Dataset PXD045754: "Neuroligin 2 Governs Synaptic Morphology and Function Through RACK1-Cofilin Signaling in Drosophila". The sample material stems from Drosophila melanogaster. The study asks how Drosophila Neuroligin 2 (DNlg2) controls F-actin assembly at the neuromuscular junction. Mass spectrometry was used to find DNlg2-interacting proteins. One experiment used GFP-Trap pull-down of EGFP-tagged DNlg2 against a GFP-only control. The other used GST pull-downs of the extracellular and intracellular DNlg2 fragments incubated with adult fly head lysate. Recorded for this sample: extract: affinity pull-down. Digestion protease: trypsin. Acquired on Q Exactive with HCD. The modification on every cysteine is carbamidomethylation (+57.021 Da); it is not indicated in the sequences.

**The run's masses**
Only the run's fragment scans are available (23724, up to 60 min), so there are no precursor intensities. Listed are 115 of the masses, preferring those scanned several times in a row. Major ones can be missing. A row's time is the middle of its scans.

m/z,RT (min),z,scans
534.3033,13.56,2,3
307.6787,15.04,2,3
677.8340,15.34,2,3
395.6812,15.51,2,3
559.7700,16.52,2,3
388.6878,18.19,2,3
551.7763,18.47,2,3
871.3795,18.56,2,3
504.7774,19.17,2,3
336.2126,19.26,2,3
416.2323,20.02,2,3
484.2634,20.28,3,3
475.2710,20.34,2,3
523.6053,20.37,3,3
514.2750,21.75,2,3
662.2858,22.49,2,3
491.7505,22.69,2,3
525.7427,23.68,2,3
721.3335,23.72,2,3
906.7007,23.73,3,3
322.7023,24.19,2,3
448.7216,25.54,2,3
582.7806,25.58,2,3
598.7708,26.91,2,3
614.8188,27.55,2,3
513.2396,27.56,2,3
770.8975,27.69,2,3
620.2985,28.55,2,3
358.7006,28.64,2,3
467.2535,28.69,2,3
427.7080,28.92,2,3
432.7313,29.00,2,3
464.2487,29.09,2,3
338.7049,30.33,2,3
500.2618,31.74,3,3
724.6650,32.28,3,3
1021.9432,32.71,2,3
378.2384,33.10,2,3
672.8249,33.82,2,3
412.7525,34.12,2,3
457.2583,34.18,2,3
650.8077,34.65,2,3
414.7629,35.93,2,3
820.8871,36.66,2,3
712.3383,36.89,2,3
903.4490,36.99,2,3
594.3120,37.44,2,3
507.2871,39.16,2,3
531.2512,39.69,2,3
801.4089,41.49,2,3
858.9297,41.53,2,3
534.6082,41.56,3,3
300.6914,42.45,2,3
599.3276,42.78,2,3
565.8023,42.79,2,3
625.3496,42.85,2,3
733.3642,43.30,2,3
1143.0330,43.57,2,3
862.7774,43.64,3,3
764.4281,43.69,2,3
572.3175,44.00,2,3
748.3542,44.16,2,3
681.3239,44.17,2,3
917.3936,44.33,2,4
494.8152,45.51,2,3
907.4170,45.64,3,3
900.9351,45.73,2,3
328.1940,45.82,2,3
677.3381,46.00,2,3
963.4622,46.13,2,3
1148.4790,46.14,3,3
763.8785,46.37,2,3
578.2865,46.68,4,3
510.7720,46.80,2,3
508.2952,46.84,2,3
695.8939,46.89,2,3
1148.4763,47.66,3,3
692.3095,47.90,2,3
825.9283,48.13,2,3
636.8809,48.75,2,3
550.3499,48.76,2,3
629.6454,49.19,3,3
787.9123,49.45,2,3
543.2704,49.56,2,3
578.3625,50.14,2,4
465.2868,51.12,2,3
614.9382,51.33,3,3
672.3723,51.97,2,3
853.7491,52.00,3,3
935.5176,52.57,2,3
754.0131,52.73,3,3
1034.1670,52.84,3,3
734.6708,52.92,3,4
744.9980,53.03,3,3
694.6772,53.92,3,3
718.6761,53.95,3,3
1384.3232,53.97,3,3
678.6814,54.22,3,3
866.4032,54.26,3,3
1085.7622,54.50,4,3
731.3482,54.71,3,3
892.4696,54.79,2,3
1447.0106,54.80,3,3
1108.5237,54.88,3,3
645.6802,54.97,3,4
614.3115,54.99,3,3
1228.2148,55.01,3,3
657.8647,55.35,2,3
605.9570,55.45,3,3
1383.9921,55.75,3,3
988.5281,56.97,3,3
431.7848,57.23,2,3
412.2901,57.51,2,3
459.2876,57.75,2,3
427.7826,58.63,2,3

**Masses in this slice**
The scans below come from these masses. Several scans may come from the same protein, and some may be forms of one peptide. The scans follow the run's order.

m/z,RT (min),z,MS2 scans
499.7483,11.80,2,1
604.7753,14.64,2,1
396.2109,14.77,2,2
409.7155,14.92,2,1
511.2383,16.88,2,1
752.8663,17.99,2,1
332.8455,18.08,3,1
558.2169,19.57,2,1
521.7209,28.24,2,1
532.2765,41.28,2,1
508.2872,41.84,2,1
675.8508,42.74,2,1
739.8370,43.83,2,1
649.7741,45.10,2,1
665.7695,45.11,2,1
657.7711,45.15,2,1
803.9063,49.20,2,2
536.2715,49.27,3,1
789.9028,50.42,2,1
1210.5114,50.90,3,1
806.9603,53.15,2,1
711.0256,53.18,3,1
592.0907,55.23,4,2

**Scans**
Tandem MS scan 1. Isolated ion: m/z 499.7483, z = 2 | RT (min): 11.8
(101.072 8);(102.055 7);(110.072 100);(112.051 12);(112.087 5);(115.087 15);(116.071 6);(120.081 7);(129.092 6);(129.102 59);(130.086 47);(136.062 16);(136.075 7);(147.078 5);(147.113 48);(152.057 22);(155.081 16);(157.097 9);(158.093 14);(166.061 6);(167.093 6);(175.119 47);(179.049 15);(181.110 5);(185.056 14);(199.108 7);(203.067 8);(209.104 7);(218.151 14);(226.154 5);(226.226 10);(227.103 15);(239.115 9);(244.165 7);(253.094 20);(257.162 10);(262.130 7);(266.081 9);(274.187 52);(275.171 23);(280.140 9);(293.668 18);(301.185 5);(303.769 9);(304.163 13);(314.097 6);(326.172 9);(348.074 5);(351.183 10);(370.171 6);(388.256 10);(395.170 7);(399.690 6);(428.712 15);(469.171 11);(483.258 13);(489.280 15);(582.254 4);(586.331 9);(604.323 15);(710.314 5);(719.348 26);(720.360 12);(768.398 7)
Explained peaks: imm H = 110.072, y1-H2O = 129.102, y1 = 147.113, y1-NH3 = 130.086, y7 = 719.348, y3 = 275.171, y6-H2O++ = 293.668, a2 = 115.087, y8++ = 428.712, y6 = 604.323, y2 = 218.151, internal-HDSE = 469.171, y4 = 388.256, y7-H2O++ = 351.183, y3-H2O = 257.162, y6-H2O = 586.331, b3 = 280.140, b4 = 395.170, imm E = 102.055, b3-H2O = 262.130
Candidate: AAHDSELGAK (99%)
From: IP21982p (Spn2-RA, C5WLL8)

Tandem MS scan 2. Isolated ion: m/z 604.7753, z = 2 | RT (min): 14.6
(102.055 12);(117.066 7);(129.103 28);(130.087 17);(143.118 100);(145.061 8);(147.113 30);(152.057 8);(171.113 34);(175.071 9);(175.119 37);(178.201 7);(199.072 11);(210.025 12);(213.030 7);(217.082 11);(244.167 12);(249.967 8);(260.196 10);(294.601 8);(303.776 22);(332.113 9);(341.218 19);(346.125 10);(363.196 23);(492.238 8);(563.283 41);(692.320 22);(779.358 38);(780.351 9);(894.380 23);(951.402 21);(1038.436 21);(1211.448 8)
Explained peaks: a2 = 143.118, y5 = 563.283, y7 = 779.358, y1 = 175.119, b2 = 171.113, y3 = 363.196, y8 = 894.380, y6 = 692.320, y9 = 951.402, y10 = 1038.436, imm E = 102.055, internal-SE-H2O = 199.072, internal-SE = 217.082, y4 = 492.238, internal-SG = 145.061, internal-SG-CO = 117.066
Candidate: GLSGN(deam)SEAETSR (99%)
From: Adaptor protein complex 2, mu subunit, isoform A (AP-2mu, O62530)

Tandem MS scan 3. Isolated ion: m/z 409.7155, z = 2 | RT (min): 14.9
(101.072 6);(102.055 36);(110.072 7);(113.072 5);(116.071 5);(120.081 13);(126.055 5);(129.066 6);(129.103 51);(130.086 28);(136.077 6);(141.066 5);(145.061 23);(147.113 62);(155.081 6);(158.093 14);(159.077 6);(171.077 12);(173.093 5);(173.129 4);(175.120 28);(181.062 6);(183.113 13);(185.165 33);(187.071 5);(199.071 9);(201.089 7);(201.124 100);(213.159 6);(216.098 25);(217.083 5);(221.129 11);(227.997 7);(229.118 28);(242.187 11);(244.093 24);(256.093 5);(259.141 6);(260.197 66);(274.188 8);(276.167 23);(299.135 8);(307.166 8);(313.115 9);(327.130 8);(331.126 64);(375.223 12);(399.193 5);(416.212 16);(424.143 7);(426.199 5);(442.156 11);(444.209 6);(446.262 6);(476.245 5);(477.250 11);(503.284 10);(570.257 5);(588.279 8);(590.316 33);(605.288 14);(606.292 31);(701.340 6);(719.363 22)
Explained peaks: a2 = 201.124, y2 = 260.197, internal-SGAD = 331.126, y1 = 147.113, y1-H2O = 129.103, imm E = 102.055, y6 = 590.316, b2 = 229.118, y1-NH3 = 130.086, internal-SGA = 216.098, internal-GAD = 244.093, y7 = 719.363, a5 = 416.212, y3 = 375.223, y2-H2O = 242.187, y5 = 503.284, y7-H2O = 701.340, b5 = 444.209, y4 = 446.262, b5-H2O = 426.199
Candidate: VESGADLK (99%)
From: Glycogen [starch] synthase (Glys, Q9VFC8)

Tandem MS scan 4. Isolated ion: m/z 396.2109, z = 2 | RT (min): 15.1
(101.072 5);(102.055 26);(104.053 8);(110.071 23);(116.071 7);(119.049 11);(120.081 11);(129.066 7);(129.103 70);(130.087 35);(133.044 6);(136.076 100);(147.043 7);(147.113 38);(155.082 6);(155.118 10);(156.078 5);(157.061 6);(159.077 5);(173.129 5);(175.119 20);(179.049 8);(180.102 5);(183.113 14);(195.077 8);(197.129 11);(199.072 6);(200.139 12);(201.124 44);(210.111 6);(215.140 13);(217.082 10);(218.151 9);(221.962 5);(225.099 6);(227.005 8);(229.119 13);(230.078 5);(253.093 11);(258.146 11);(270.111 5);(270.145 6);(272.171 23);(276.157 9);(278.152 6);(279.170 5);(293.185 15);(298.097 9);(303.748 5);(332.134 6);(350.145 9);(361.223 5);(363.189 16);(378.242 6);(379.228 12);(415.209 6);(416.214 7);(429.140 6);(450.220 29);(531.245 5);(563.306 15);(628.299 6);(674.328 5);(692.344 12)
Explained peaks: y1-H2O = 129.103, a2 = 201.124, y1 = 147.113, y1-NH3 = 130.087, y4 = 450.220, imm E = 102.055, y3 = 363.189, y5 = 563.306, b2 = 229.119, y6 = 692.344, y2-H2O = 258.146, y2 = 276.157
Candidate: VEISSEK (99%)
From: Succinyl-CoA:3-ketoacid-coenzyme A transferase, mitochondrial (Scot, Q9W058)

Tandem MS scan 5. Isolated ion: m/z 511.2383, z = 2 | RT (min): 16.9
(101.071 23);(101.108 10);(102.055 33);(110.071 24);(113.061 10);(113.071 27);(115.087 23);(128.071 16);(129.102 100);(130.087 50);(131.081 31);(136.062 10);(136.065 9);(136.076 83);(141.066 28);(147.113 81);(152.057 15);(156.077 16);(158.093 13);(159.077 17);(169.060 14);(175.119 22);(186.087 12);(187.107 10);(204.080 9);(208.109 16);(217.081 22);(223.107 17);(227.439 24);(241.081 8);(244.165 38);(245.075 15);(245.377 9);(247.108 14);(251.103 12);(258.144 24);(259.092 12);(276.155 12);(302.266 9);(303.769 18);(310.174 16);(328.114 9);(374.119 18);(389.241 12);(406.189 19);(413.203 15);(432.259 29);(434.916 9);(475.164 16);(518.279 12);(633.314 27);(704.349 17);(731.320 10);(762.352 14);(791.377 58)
Explained peaks: y1-H2O = 129.102, y1 = 147.113, y1-NH3 = 130.087, imm E = 102.055, a2 = 131.081, b2-H2O = 141.066, y2-H2O = 258.144, internal-DEE = 374.119, b2 = 159.077, internal-TDEE = 475.164, y6 = 762.352, y3 = 389.241, y2 = 276.155, y4 = 518.279, imm K = 101.108
Candidate: GTTDEELEK (99%)
From: Cullin-4A (Cul4, Q5BI50)

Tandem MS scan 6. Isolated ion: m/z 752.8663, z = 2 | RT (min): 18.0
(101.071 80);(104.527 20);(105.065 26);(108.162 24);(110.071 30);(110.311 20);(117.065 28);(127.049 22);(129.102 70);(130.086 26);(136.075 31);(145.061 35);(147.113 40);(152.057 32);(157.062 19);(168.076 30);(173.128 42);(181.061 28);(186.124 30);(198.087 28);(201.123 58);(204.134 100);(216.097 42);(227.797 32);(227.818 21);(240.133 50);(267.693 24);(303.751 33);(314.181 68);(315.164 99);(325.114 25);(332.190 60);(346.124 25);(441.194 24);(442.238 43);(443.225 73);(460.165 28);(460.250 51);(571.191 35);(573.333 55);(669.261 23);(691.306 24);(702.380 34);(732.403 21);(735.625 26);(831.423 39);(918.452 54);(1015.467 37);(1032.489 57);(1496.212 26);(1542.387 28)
Explained peaks: y2 = 204.134, y3-NH3 = 315.164, imm Q = 101.071, y4-NH3 = 443.225, y1-H2O = 129.102, y3-H2O = 314.181, y3 = 332.190, b2 = 201.123, y9 = 1032.489, y5 = 573.333, y8 = 918.452, y4 = 460.250, b3-H2O = 240.133, y4-H2O = 442.238, internal-SQ = 216.097, a2 = 173.128, y1 = 147.113, y7 = 831.423, y9-NH3 = 1015.467, internal-SG = 145.061, y6 = 702.380, y2-H2O = 186.124, internal-NSEE = 460.165, internal-SG-CO = 117.065, internal-SQ-H2O = 198.087, y1-NH3 = 130.086, internal-SEE = 346.124, internal-SG-H2O = 127.049
Candidate: LSGSQNSEELQQGK (99%)
From: NAD-dependent protein deacetylase Sirt2 (Sirt2, Q9I7I7)

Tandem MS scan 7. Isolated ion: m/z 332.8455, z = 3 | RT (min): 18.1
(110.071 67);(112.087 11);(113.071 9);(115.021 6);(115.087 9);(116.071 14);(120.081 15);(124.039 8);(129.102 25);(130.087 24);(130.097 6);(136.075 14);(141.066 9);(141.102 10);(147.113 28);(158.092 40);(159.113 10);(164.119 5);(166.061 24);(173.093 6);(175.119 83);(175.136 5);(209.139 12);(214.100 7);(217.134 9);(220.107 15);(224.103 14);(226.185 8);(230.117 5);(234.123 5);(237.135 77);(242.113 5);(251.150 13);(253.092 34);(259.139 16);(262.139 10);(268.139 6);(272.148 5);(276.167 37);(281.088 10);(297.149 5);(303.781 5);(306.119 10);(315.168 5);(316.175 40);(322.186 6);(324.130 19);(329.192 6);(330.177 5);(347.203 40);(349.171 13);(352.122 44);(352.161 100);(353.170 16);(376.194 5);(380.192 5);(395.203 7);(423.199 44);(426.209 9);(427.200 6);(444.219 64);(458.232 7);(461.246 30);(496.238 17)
Explained peaks: b3 = 352.161, y1 = 175.119, b2 = 237.135, imm H = 110.071, y4-NH3 = 444.219, b4 = 423.199, y3 = 347.203, y1-NH3 = 158.092, y2 = 276.167, internal-HD = 253.092, y4 = 461.246, internal-HDA = 324.130, y2-NH3 = 259.139, a2 = 209.139, imm R-NH3 = 112.087, a4 = 395.203, internal-AT = 173.093, y3-H2O = 329.192, y3-NH3 = 330.177
Candidate: VHDALNATR (99%)
From: Heat shock protein 60A (Hsp60A, O02649)

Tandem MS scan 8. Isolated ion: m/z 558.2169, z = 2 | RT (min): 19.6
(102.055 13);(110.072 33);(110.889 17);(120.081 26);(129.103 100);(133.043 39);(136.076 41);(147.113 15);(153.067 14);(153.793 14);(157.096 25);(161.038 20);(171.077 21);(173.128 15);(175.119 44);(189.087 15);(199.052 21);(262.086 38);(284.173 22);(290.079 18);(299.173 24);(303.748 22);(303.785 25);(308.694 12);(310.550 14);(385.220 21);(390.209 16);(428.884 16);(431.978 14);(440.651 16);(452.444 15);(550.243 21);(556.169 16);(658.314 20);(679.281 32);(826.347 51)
Explained peaks: y6 = 826.347, y1 = 175.119, a1 = 133.043, a2 = 262.086, y5 = 679.281, imm F = 120.081, y4 = 550.243, b2 = 290.079, y3 = 390.209, imm E = 102.055
Candidate: CEFECSQR (99%)
From: GH09228p1 (Dmel\CG14933, Q9VKE7)

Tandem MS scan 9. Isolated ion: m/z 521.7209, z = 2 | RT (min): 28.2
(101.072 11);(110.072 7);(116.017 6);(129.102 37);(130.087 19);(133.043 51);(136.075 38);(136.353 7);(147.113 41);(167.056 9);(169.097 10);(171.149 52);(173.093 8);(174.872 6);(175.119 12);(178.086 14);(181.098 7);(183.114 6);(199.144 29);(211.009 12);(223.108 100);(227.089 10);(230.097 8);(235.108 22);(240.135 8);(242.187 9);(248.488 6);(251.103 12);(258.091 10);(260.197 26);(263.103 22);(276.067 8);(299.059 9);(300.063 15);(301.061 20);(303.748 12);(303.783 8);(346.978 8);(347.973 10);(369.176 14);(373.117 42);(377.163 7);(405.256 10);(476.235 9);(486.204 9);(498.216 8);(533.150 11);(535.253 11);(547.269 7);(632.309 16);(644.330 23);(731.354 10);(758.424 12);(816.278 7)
Explained peaks: -
Candidate: unknown

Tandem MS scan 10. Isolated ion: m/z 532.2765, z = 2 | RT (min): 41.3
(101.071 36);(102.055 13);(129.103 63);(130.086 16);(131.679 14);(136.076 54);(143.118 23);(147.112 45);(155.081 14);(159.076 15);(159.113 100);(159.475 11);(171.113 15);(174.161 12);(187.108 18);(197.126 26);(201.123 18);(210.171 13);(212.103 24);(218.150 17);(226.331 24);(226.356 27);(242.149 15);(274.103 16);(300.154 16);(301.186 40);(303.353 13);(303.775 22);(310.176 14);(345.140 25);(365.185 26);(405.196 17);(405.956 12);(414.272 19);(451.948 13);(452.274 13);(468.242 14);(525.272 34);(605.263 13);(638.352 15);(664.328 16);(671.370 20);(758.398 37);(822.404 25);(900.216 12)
Explained peaks: y1-H2O = 129.103, y1 = 147.112, y3-CH4SO = 301.186, y8-CH4SO = 758.398, a2 = 101.071, y3 = 365.185, internal-SADA = 345.140, y8 = 822.404, y7-CH4SO = 671.370, y4-CH4SO = 414.272, y2-NH3 = 201.123, y2 = 218.150, internal-DAL = 300.154, y1-NH3 = 130.086, internal-SAD = 274.103, y6 = 664.328, b3 = 242.149, y9++ = 468.242
Candidate: AGISADALM(ox)AK (99%)
From: Probable 26S proteasome non-ATPase regulatory subunit 3 (Rpn3, P25161)

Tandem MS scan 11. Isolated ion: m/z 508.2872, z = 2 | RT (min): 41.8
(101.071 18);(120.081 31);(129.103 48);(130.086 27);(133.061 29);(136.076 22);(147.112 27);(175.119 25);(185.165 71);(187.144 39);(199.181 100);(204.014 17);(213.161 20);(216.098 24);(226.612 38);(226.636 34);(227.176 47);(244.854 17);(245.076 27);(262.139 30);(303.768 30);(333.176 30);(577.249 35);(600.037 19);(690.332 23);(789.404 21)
Explained peaks: a2 = 199.181, internal-LV-CO = 185.165, y1-H2O = 129.103, b2 = 227.176, y5 = 577.249, y2 = 262.139, y3 = 333.176, y1 = 147.112, y1-NH3 = 130.086, internal-DE = 245.076, y6 = 690.332, y7 = 789.404, internal-LV = 213.161
Candidate: ILVLDEADK (99%)
From: ATP-dependent RNA helicase me31b (me31B, P23128)

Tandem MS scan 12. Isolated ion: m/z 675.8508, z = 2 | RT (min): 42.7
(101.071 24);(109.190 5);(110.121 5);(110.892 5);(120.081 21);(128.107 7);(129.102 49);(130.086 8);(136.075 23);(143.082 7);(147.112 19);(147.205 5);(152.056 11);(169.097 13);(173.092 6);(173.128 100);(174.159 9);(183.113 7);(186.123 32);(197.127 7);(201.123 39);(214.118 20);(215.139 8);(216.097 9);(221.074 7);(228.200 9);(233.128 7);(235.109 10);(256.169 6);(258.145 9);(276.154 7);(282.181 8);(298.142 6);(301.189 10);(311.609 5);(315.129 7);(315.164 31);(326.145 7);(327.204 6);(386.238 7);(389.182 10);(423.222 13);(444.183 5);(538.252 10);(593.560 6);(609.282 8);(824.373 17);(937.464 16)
Explained peaks: a2 = 173.128, y1-H2O = 129.102, b2 = 201.123, internal-VN-CO = 186.123, b3 = 315.164, imm Q = 101.071, imm F = 120.081, internal-VN = 214.118, y1 = 147.112, y7 = 824.373, y8 = 937.464, y3 = 423.222, y4 = 538.252, y2-H2O = 258.145, internal-SQ = 216.097, y1-NH3 = 130.086, y5 = 609.282, internal-QAD = 315.129, y2 = 276.154, b2-H2O = 183.113, b3-NH3 = 298.142, internal-NVI = 327.204
Candidate: TVNVISQADFEK (99%)
From: La-related protein 1 (larp, Q9VAW5)

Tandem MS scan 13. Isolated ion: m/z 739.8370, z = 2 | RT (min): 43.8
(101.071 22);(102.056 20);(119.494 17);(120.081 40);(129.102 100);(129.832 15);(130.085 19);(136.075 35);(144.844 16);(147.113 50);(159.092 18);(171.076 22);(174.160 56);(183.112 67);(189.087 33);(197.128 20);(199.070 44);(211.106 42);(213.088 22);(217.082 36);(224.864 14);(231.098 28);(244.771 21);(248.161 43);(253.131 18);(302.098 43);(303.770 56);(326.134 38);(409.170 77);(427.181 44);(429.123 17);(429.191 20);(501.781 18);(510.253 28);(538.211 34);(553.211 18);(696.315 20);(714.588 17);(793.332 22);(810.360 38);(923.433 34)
Explained peaks: y1-H2O = 129.102, b4-H2O = 409.170, a2 = 183.112, y1 = 147.113, b4 = 427.181, internal-DT-H2O = 199.070, y2 = 248.161, internal-GED = 302.098, b2 = 211.106, imm F = 120.081, b3 = 326.134, y7 = 810.360, internal-DT = 217.082, y8 = 923.433, b5-H2O = 538.211, internal-DT-CO = 189.087, internal-TE = 231.098, y4 = 510.253, imm Q = 101.071, internal-TE-H2O = 213.088, y7-NH3 = 793.332, y6 = 696.315, imm E = 102.056, y1-NH3 = 130.085
Candidate: (pyro)-QVDTEINGEDFTK (99%)
From: RNA-binding protein squid (sqd, Q08473)

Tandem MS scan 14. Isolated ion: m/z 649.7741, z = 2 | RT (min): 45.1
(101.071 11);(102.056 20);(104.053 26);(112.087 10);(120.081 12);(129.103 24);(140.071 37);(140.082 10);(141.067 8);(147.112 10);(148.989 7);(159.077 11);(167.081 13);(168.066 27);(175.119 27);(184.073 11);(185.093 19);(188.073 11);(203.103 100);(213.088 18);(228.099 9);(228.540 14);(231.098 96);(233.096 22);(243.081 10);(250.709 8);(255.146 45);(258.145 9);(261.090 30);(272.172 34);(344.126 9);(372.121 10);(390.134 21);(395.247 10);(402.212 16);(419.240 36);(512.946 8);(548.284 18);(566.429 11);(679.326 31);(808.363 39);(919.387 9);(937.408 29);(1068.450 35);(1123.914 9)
Explained peaks: a2 = 203.103, b2 = 231.098, y2-NH3 = 255.146, y6 = 808.363, y3 = 419.240, y8 = 1068.450, y2 = 272.172, y5 = 679.326, internal-EM = 261.090, y7 = 937.408, y1 = 175.119, imm M = 104.053, internal-EM-CO = 233.096, internal-EME = 390.134, imm E = 102.056, b2-H2O = 213.088, y4 = 548.284, y3-NH3 = 402.212, imm F = 120.081, internal-EM-H2O = 243.081, imm R-NH3 = 112.087, internal-EME-H2O = 372.121, b3-H2O = 344.126
Candidate: TEMEEMEFPR (99%)
From: Glycogen [starch] synthase (Glys, Q9VFC8)

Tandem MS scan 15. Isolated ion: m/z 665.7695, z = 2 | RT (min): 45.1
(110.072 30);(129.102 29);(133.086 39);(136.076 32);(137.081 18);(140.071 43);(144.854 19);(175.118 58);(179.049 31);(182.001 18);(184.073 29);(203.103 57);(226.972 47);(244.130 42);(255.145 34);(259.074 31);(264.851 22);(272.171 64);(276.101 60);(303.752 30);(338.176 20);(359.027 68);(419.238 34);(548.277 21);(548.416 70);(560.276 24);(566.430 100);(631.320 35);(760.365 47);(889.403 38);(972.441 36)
Relative to scan 14, the neutral mass is about 31.99 Da heavier. Recurring here: that scan's y1, y2, y3 and y4.
Explained peaks: y2 = 272.171, y1 = 175.118, a2 = 203.103, y6-CH4SO = 760.365, y7-CH4SO = 889.403, y5-CH4SO = 631.320, y2-NH3 = 255.145, y3 = 419.238, y4 = 548.277
Candidate: TEM(ox)EEM(ox)EFPR (90%)
From: Glycogen [starch] synthase (Glys, Q9VFC8)

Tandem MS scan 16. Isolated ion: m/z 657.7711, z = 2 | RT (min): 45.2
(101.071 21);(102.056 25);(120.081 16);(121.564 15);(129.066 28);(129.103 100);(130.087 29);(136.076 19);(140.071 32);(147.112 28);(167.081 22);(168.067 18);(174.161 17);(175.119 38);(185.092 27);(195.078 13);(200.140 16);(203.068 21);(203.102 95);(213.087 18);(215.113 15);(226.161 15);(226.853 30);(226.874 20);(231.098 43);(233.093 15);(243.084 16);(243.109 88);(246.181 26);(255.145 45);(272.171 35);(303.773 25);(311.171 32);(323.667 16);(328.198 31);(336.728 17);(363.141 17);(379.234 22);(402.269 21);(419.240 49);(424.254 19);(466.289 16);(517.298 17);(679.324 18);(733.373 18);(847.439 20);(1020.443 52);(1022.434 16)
Relative to scan 15, this peptide measures about 16.00 Da lighter. The peaks in common include that scan's y1, y2 and y3.
Explained peaks: a2 = 203.102, y8-CH4SO = 1020.443, y3 = 419.240, y2-NH3 = 255.145, b2 = 231.098, y1 = 175.119, y2 = 272.171, imm E = 102.056, b2-H2O = 213.087, y5 = 679.324, imm F = 120.081
Candidate: TEM(ox)EEMEFPR (95%)
From: Glycogen [starch] synthase (Glys, Q9VFC8)

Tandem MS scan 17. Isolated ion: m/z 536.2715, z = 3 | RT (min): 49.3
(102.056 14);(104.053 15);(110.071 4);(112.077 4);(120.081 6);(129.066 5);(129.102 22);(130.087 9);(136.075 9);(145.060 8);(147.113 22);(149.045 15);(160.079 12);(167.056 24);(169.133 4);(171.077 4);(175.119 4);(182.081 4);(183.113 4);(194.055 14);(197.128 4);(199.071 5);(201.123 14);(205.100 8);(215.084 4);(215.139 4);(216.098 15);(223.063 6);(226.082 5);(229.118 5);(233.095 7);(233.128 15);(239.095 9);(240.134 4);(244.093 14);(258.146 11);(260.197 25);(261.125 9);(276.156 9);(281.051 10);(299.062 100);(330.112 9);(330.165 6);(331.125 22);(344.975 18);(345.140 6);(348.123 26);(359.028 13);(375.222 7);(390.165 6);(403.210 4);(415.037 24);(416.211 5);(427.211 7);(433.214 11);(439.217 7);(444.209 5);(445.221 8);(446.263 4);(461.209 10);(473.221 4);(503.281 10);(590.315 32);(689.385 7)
Explained peaks: y6 = 590.315, b3 = 348.123, y2 = 260.197, internal-SGAD = 331.125, y1 = 147.113, y1-H2O = 129.102, internal-SGA = 216.098, imm M = 104.053, imm E = 102.056, internal-GAD = 244.093, a4 = 433.214, b4 = 461.209, y5 = 503.281, y1-NH3 = 130.087, b3-H2O = 330.112, a2 = 205.100, b2 = 233.095, y3 = 375.222, y7 = 689.385, internal-TDI = 330.165, internal-TNE = 345.140, internal-TNEV = 444.209, y4 = 446.263, b2-H2O = 215.084
Candidate: MTDIITNEVSGADLK (99%)
From: Small ribosomal subunit protein eS1 (RpS3A, P55830)

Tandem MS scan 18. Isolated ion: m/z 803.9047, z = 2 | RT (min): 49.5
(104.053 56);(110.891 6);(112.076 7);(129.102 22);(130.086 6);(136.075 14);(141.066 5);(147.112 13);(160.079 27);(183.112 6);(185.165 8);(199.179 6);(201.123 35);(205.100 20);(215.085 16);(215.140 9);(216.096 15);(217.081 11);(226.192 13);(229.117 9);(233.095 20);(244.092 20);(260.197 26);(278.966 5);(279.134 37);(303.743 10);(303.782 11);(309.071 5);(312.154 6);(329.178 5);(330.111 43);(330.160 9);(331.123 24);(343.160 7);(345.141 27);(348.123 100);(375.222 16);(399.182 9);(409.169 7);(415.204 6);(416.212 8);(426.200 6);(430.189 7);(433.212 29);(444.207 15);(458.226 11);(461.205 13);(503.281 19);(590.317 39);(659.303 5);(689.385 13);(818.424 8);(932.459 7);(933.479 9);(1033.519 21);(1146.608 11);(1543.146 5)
The same neutral mass as scan 17, at another charge and at about the same time. The peaks in common include scan 17's b3, b4, y1, y2, y3, y5, y6 and y7.
Explained peaks: b3 = 348.123, imm M = 104.053, b3-H2O = 330.111, y6 = 590.317, internal-DI-CO = 201.123, a4 = 433.212, internal-TNE = 345.141, y2 = 260.197, internal-SGAD = 331.123, y1-H2O = 129.102, y10 = 1033.519, a2 = 205.100, b2 = 233.095, internal-NE = 244.092, y5 = 503.281, b2-H2O = 215.085, y3 = 375.222, internal-TNEV = 444.207, internal-TN = 216.096, y7 = 689.385, y1 = 147.112, b4 = 461.205, y11 = 1146.608, internal-TD = 217.081, y9-NH3++ = 458.226, internal-IT = 215.140, internal-DI = 229.117, y8 = 818.424, internal-NEV = 343.160, internal-NEVS = 430.189, y9 = 932.459, y1-NH3 = 130.086
Candidate: MTDIITNEVSGADLK (99%)
From: Small ribosomal subunit protein eS1 (RpS3A, P55830)

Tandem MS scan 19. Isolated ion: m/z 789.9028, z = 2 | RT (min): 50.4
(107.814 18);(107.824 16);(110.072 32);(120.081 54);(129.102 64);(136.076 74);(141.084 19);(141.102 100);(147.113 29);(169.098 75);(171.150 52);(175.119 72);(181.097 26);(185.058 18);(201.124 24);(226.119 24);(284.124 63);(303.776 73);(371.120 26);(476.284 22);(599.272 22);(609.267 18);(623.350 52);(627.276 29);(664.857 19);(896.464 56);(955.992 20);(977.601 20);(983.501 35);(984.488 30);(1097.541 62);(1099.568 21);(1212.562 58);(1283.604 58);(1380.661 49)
Explained peaks: y1 = 175.119, internal-PAD = 284.124, y9 = 1097.541, y11 = 1283.604, y10 = 1212.562, y7 = 896.464, imm F = 120.081, a2 = 171.150, y5 = 623.350, y12 = 1380.661, y8 = 983.501, y4 = 476.284
Candidate: VVPADNSCLFTSIR (99%)
From: Ubiquitin thioesterase Otu1 (Yod1, Q9VRJ9)

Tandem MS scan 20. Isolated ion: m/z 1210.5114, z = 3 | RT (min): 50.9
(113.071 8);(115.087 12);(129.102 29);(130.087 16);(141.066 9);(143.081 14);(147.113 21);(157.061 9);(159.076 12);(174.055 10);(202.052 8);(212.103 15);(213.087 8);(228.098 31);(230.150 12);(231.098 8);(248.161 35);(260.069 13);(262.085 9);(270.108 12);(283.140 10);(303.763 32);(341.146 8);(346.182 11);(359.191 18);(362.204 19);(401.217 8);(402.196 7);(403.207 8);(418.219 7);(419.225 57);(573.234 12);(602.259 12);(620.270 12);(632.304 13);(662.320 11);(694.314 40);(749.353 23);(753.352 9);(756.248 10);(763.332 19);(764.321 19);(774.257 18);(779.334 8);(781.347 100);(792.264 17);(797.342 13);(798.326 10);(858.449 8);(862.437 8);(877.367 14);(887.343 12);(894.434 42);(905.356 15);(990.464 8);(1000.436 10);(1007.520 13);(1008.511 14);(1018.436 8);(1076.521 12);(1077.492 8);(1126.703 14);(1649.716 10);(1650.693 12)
Explained peaks: -
Candidate: no peptide assigned

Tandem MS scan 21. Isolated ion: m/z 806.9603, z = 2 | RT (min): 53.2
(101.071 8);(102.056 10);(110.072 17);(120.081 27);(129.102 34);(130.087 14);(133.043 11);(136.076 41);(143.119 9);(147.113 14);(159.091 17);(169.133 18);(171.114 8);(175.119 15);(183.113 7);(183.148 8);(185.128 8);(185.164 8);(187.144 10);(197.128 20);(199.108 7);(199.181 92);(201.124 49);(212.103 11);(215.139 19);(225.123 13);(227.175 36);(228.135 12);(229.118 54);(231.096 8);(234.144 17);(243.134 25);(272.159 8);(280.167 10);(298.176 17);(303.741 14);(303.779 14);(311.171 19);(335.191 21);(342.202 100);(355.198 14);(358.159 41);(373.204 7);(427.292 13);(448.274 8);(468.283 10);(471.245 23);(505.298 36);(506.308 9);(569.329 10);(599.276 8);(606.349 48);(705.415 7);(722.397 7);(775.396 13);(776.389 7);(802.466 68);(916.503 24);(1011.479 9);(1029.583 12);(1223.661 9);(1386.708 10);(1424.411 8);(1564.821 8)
Explained peaks: b3 = 342.202, a2 = 199.181, y8 = 802.466, y6 = 606.349, internal-DLE = 358.159, b2 = 227.175, y5 = 505.298, y1-H2O = 129.102, y9 = 916.503, internal-IDLE = 471.245, y3 = 335.191, internal-NPV = 311.171, internal-PVT = 298.176, y2 = 234.144, y1 = 147.113, y1-NH3 = 130.087, internal-PVTG = 355.198, y10 = 1029.583, imm E = 102.056, internal-PVTGL = 468.283, internal-PVTGLT = 569.329, internal-PVT-H2O = 280.167, internal-TGL = 272.159, y4 = 448.274, y7 = 705.415
Candidate: IIDLEINPVTGLTSK (99%)
From: Cytochrome c oxidase subunit 4 (COX4, Q9VIQ8)

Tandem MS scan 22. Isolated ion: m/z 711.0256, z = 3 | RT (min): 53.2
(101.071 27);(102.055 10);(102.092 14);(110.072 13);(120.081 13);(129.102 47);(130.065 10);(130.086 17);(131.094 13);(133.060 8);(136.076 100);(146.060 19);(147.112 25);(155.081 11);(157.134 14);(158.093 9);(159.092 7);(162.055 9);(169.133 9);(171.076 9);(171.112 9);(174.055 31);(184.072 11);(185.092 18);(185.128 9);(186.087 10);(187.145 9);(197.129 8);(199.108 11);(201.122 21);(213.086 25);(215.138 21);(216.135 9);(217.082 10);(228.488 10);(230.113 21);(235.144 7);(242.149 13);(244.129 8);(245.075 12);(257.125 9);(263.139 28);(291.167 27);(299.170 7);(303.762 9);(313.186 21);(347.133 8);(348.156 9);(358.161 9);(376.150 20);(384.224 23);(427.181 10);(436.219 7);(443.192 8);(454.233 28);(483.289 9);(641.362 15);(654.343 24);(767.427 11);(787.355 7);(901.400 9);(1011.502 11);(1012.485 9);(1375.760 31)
Explained peaks: imm Y = 136.076, y1-H2O = 129.102, y4 = 454.233, imm Q = 101.071, y3 = 291.167, y1 = 147.112, y6 = 654.343, b4 = 384.224, b3 = 313.186, internal-YPD = 376.150, y1-NH3 = 130.086, a2 = 157.134, y7 = 767.427, y9 = 1011.502, imm E = 102.055, b2 = 185.128, y2-H2O = 216.135, internal-DEL = 358.161, b5 = 483.289, y4-H2O = 436.219, internal-QAV = 299.170
Candidate: ALQAVYPDYVDELSLYGSK (99%)
From: Glycogen [starch] synthase (Glys, Q9VFC8)

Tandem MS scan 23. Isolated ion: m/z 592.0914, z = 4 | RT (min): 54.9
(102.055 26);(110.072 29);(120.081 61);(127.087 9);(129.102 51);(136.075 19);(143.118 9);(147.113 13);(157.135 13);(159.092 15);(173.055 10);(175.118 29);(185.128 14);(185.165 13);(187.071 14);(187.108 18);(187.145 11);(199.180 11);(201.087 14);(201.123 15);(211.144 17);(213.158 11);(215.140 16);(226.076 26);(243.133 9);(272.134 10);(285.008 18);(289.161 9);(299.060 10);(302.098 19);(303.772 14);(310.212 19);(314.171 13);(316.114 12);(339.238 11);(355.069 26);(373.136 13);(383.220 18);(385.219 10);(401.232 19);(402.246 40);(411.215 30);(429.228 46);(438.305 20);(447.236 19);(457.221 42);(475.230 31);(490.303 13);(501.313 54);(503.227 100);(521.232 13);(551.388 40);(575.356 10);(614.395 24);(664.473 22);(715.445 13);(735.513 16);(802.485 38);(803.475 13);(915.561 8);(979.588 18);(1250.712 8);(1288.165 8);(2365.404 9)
Explained peaks: b5 = 551.388, y1 = 175.118, imm E = 102.055, b6 = 664.473, b4 = 438.305, b9 = 979.588, b4-NH3++ = 211.144, b7 = 735.513, b3 = 339.238, y2-NH3 = 272.134, y2 = 289.161
Candidate: KPLVIIAEDIDGEALSTLVVNR (85%)
From: Heat shock protein 60A (Hsp60A, O02649)

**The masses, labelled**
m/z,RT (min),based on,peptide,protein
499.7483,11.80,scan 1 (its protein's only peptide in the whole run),AAHDSELGAK,Spn2-RA (rests on one peptide)
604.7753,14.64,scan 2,GLSGN(deam)SEAETSR,AP-2mu
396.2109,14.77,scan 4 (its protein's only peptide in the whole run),VEISSEK,Scot (rests on one peptide)
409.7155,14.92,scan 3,VESGADLK,Glys
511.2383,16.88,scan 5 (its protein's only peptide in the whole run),GTTDEELEK,Cul4 (rests on one peptide)
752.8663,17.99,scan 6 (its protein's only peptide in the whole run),LSGSQNSEELQQGK,Sirt2 (rests on one peptide)
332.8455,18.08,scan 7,VHDALNATR,Hsp60A
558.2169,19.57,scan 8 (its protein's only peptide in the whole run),CEFECSQR,GH09228p1 (Q9VKE7) (rests on one peptide)
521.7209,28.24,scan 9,unassigned,-
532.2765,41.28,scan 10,AGISADALM(ox)AK,Rpn3
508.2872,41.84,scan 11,ILVLDEADK,me31B
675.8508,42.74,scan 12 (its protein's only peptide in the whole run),TVNVISQADFEK,larp (rests on one peptide)
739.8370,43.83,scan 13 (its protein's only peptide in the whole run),(pyro)-QVDTEINGEDFTK,sqd (rests on one peptide)
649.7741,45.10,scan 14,TEMEEMEFPR,Glys
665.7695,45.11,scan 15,TEM(ox)EEM(ox)EFPR,Glys
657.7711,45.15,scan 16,TEM(ox)EEMEFPR,Glys
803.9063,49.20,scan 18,MTDIITNEVSGADLK,RpS3A
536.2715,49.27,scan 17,MTDIITNEVSGADLK,RpS3A
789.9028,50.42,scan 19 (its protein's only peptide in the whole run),VVPADNSCLFTSIR,Yod1 (rests on one peptide)
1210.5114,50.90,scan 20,unassigned,-
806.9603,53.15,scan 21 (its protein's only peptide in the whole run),IIDLEINPVTGLTSK,COX4 (rests on one peptide)
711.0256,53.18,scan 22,ALQAVYPDYVDELSLYGSK,Glys
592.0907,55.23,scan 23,KPLVIIAEDIDGEALSTLVVNR,Hsp60A

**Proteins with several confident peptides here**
- Scans 3, 14, 15, 16 and 22: 3 peptides of Glycogen [starch] synthase (Glys, Q9VFC8). These scans cover residues 28-35, 97-106 and 643-661 of its 709 residues.
- Scans 7 and 23: 2 peptides of Heat shock protein 60A (Hsp60A, O02649). These scans cover residues 265-286 and 417-425 of its 573 residues.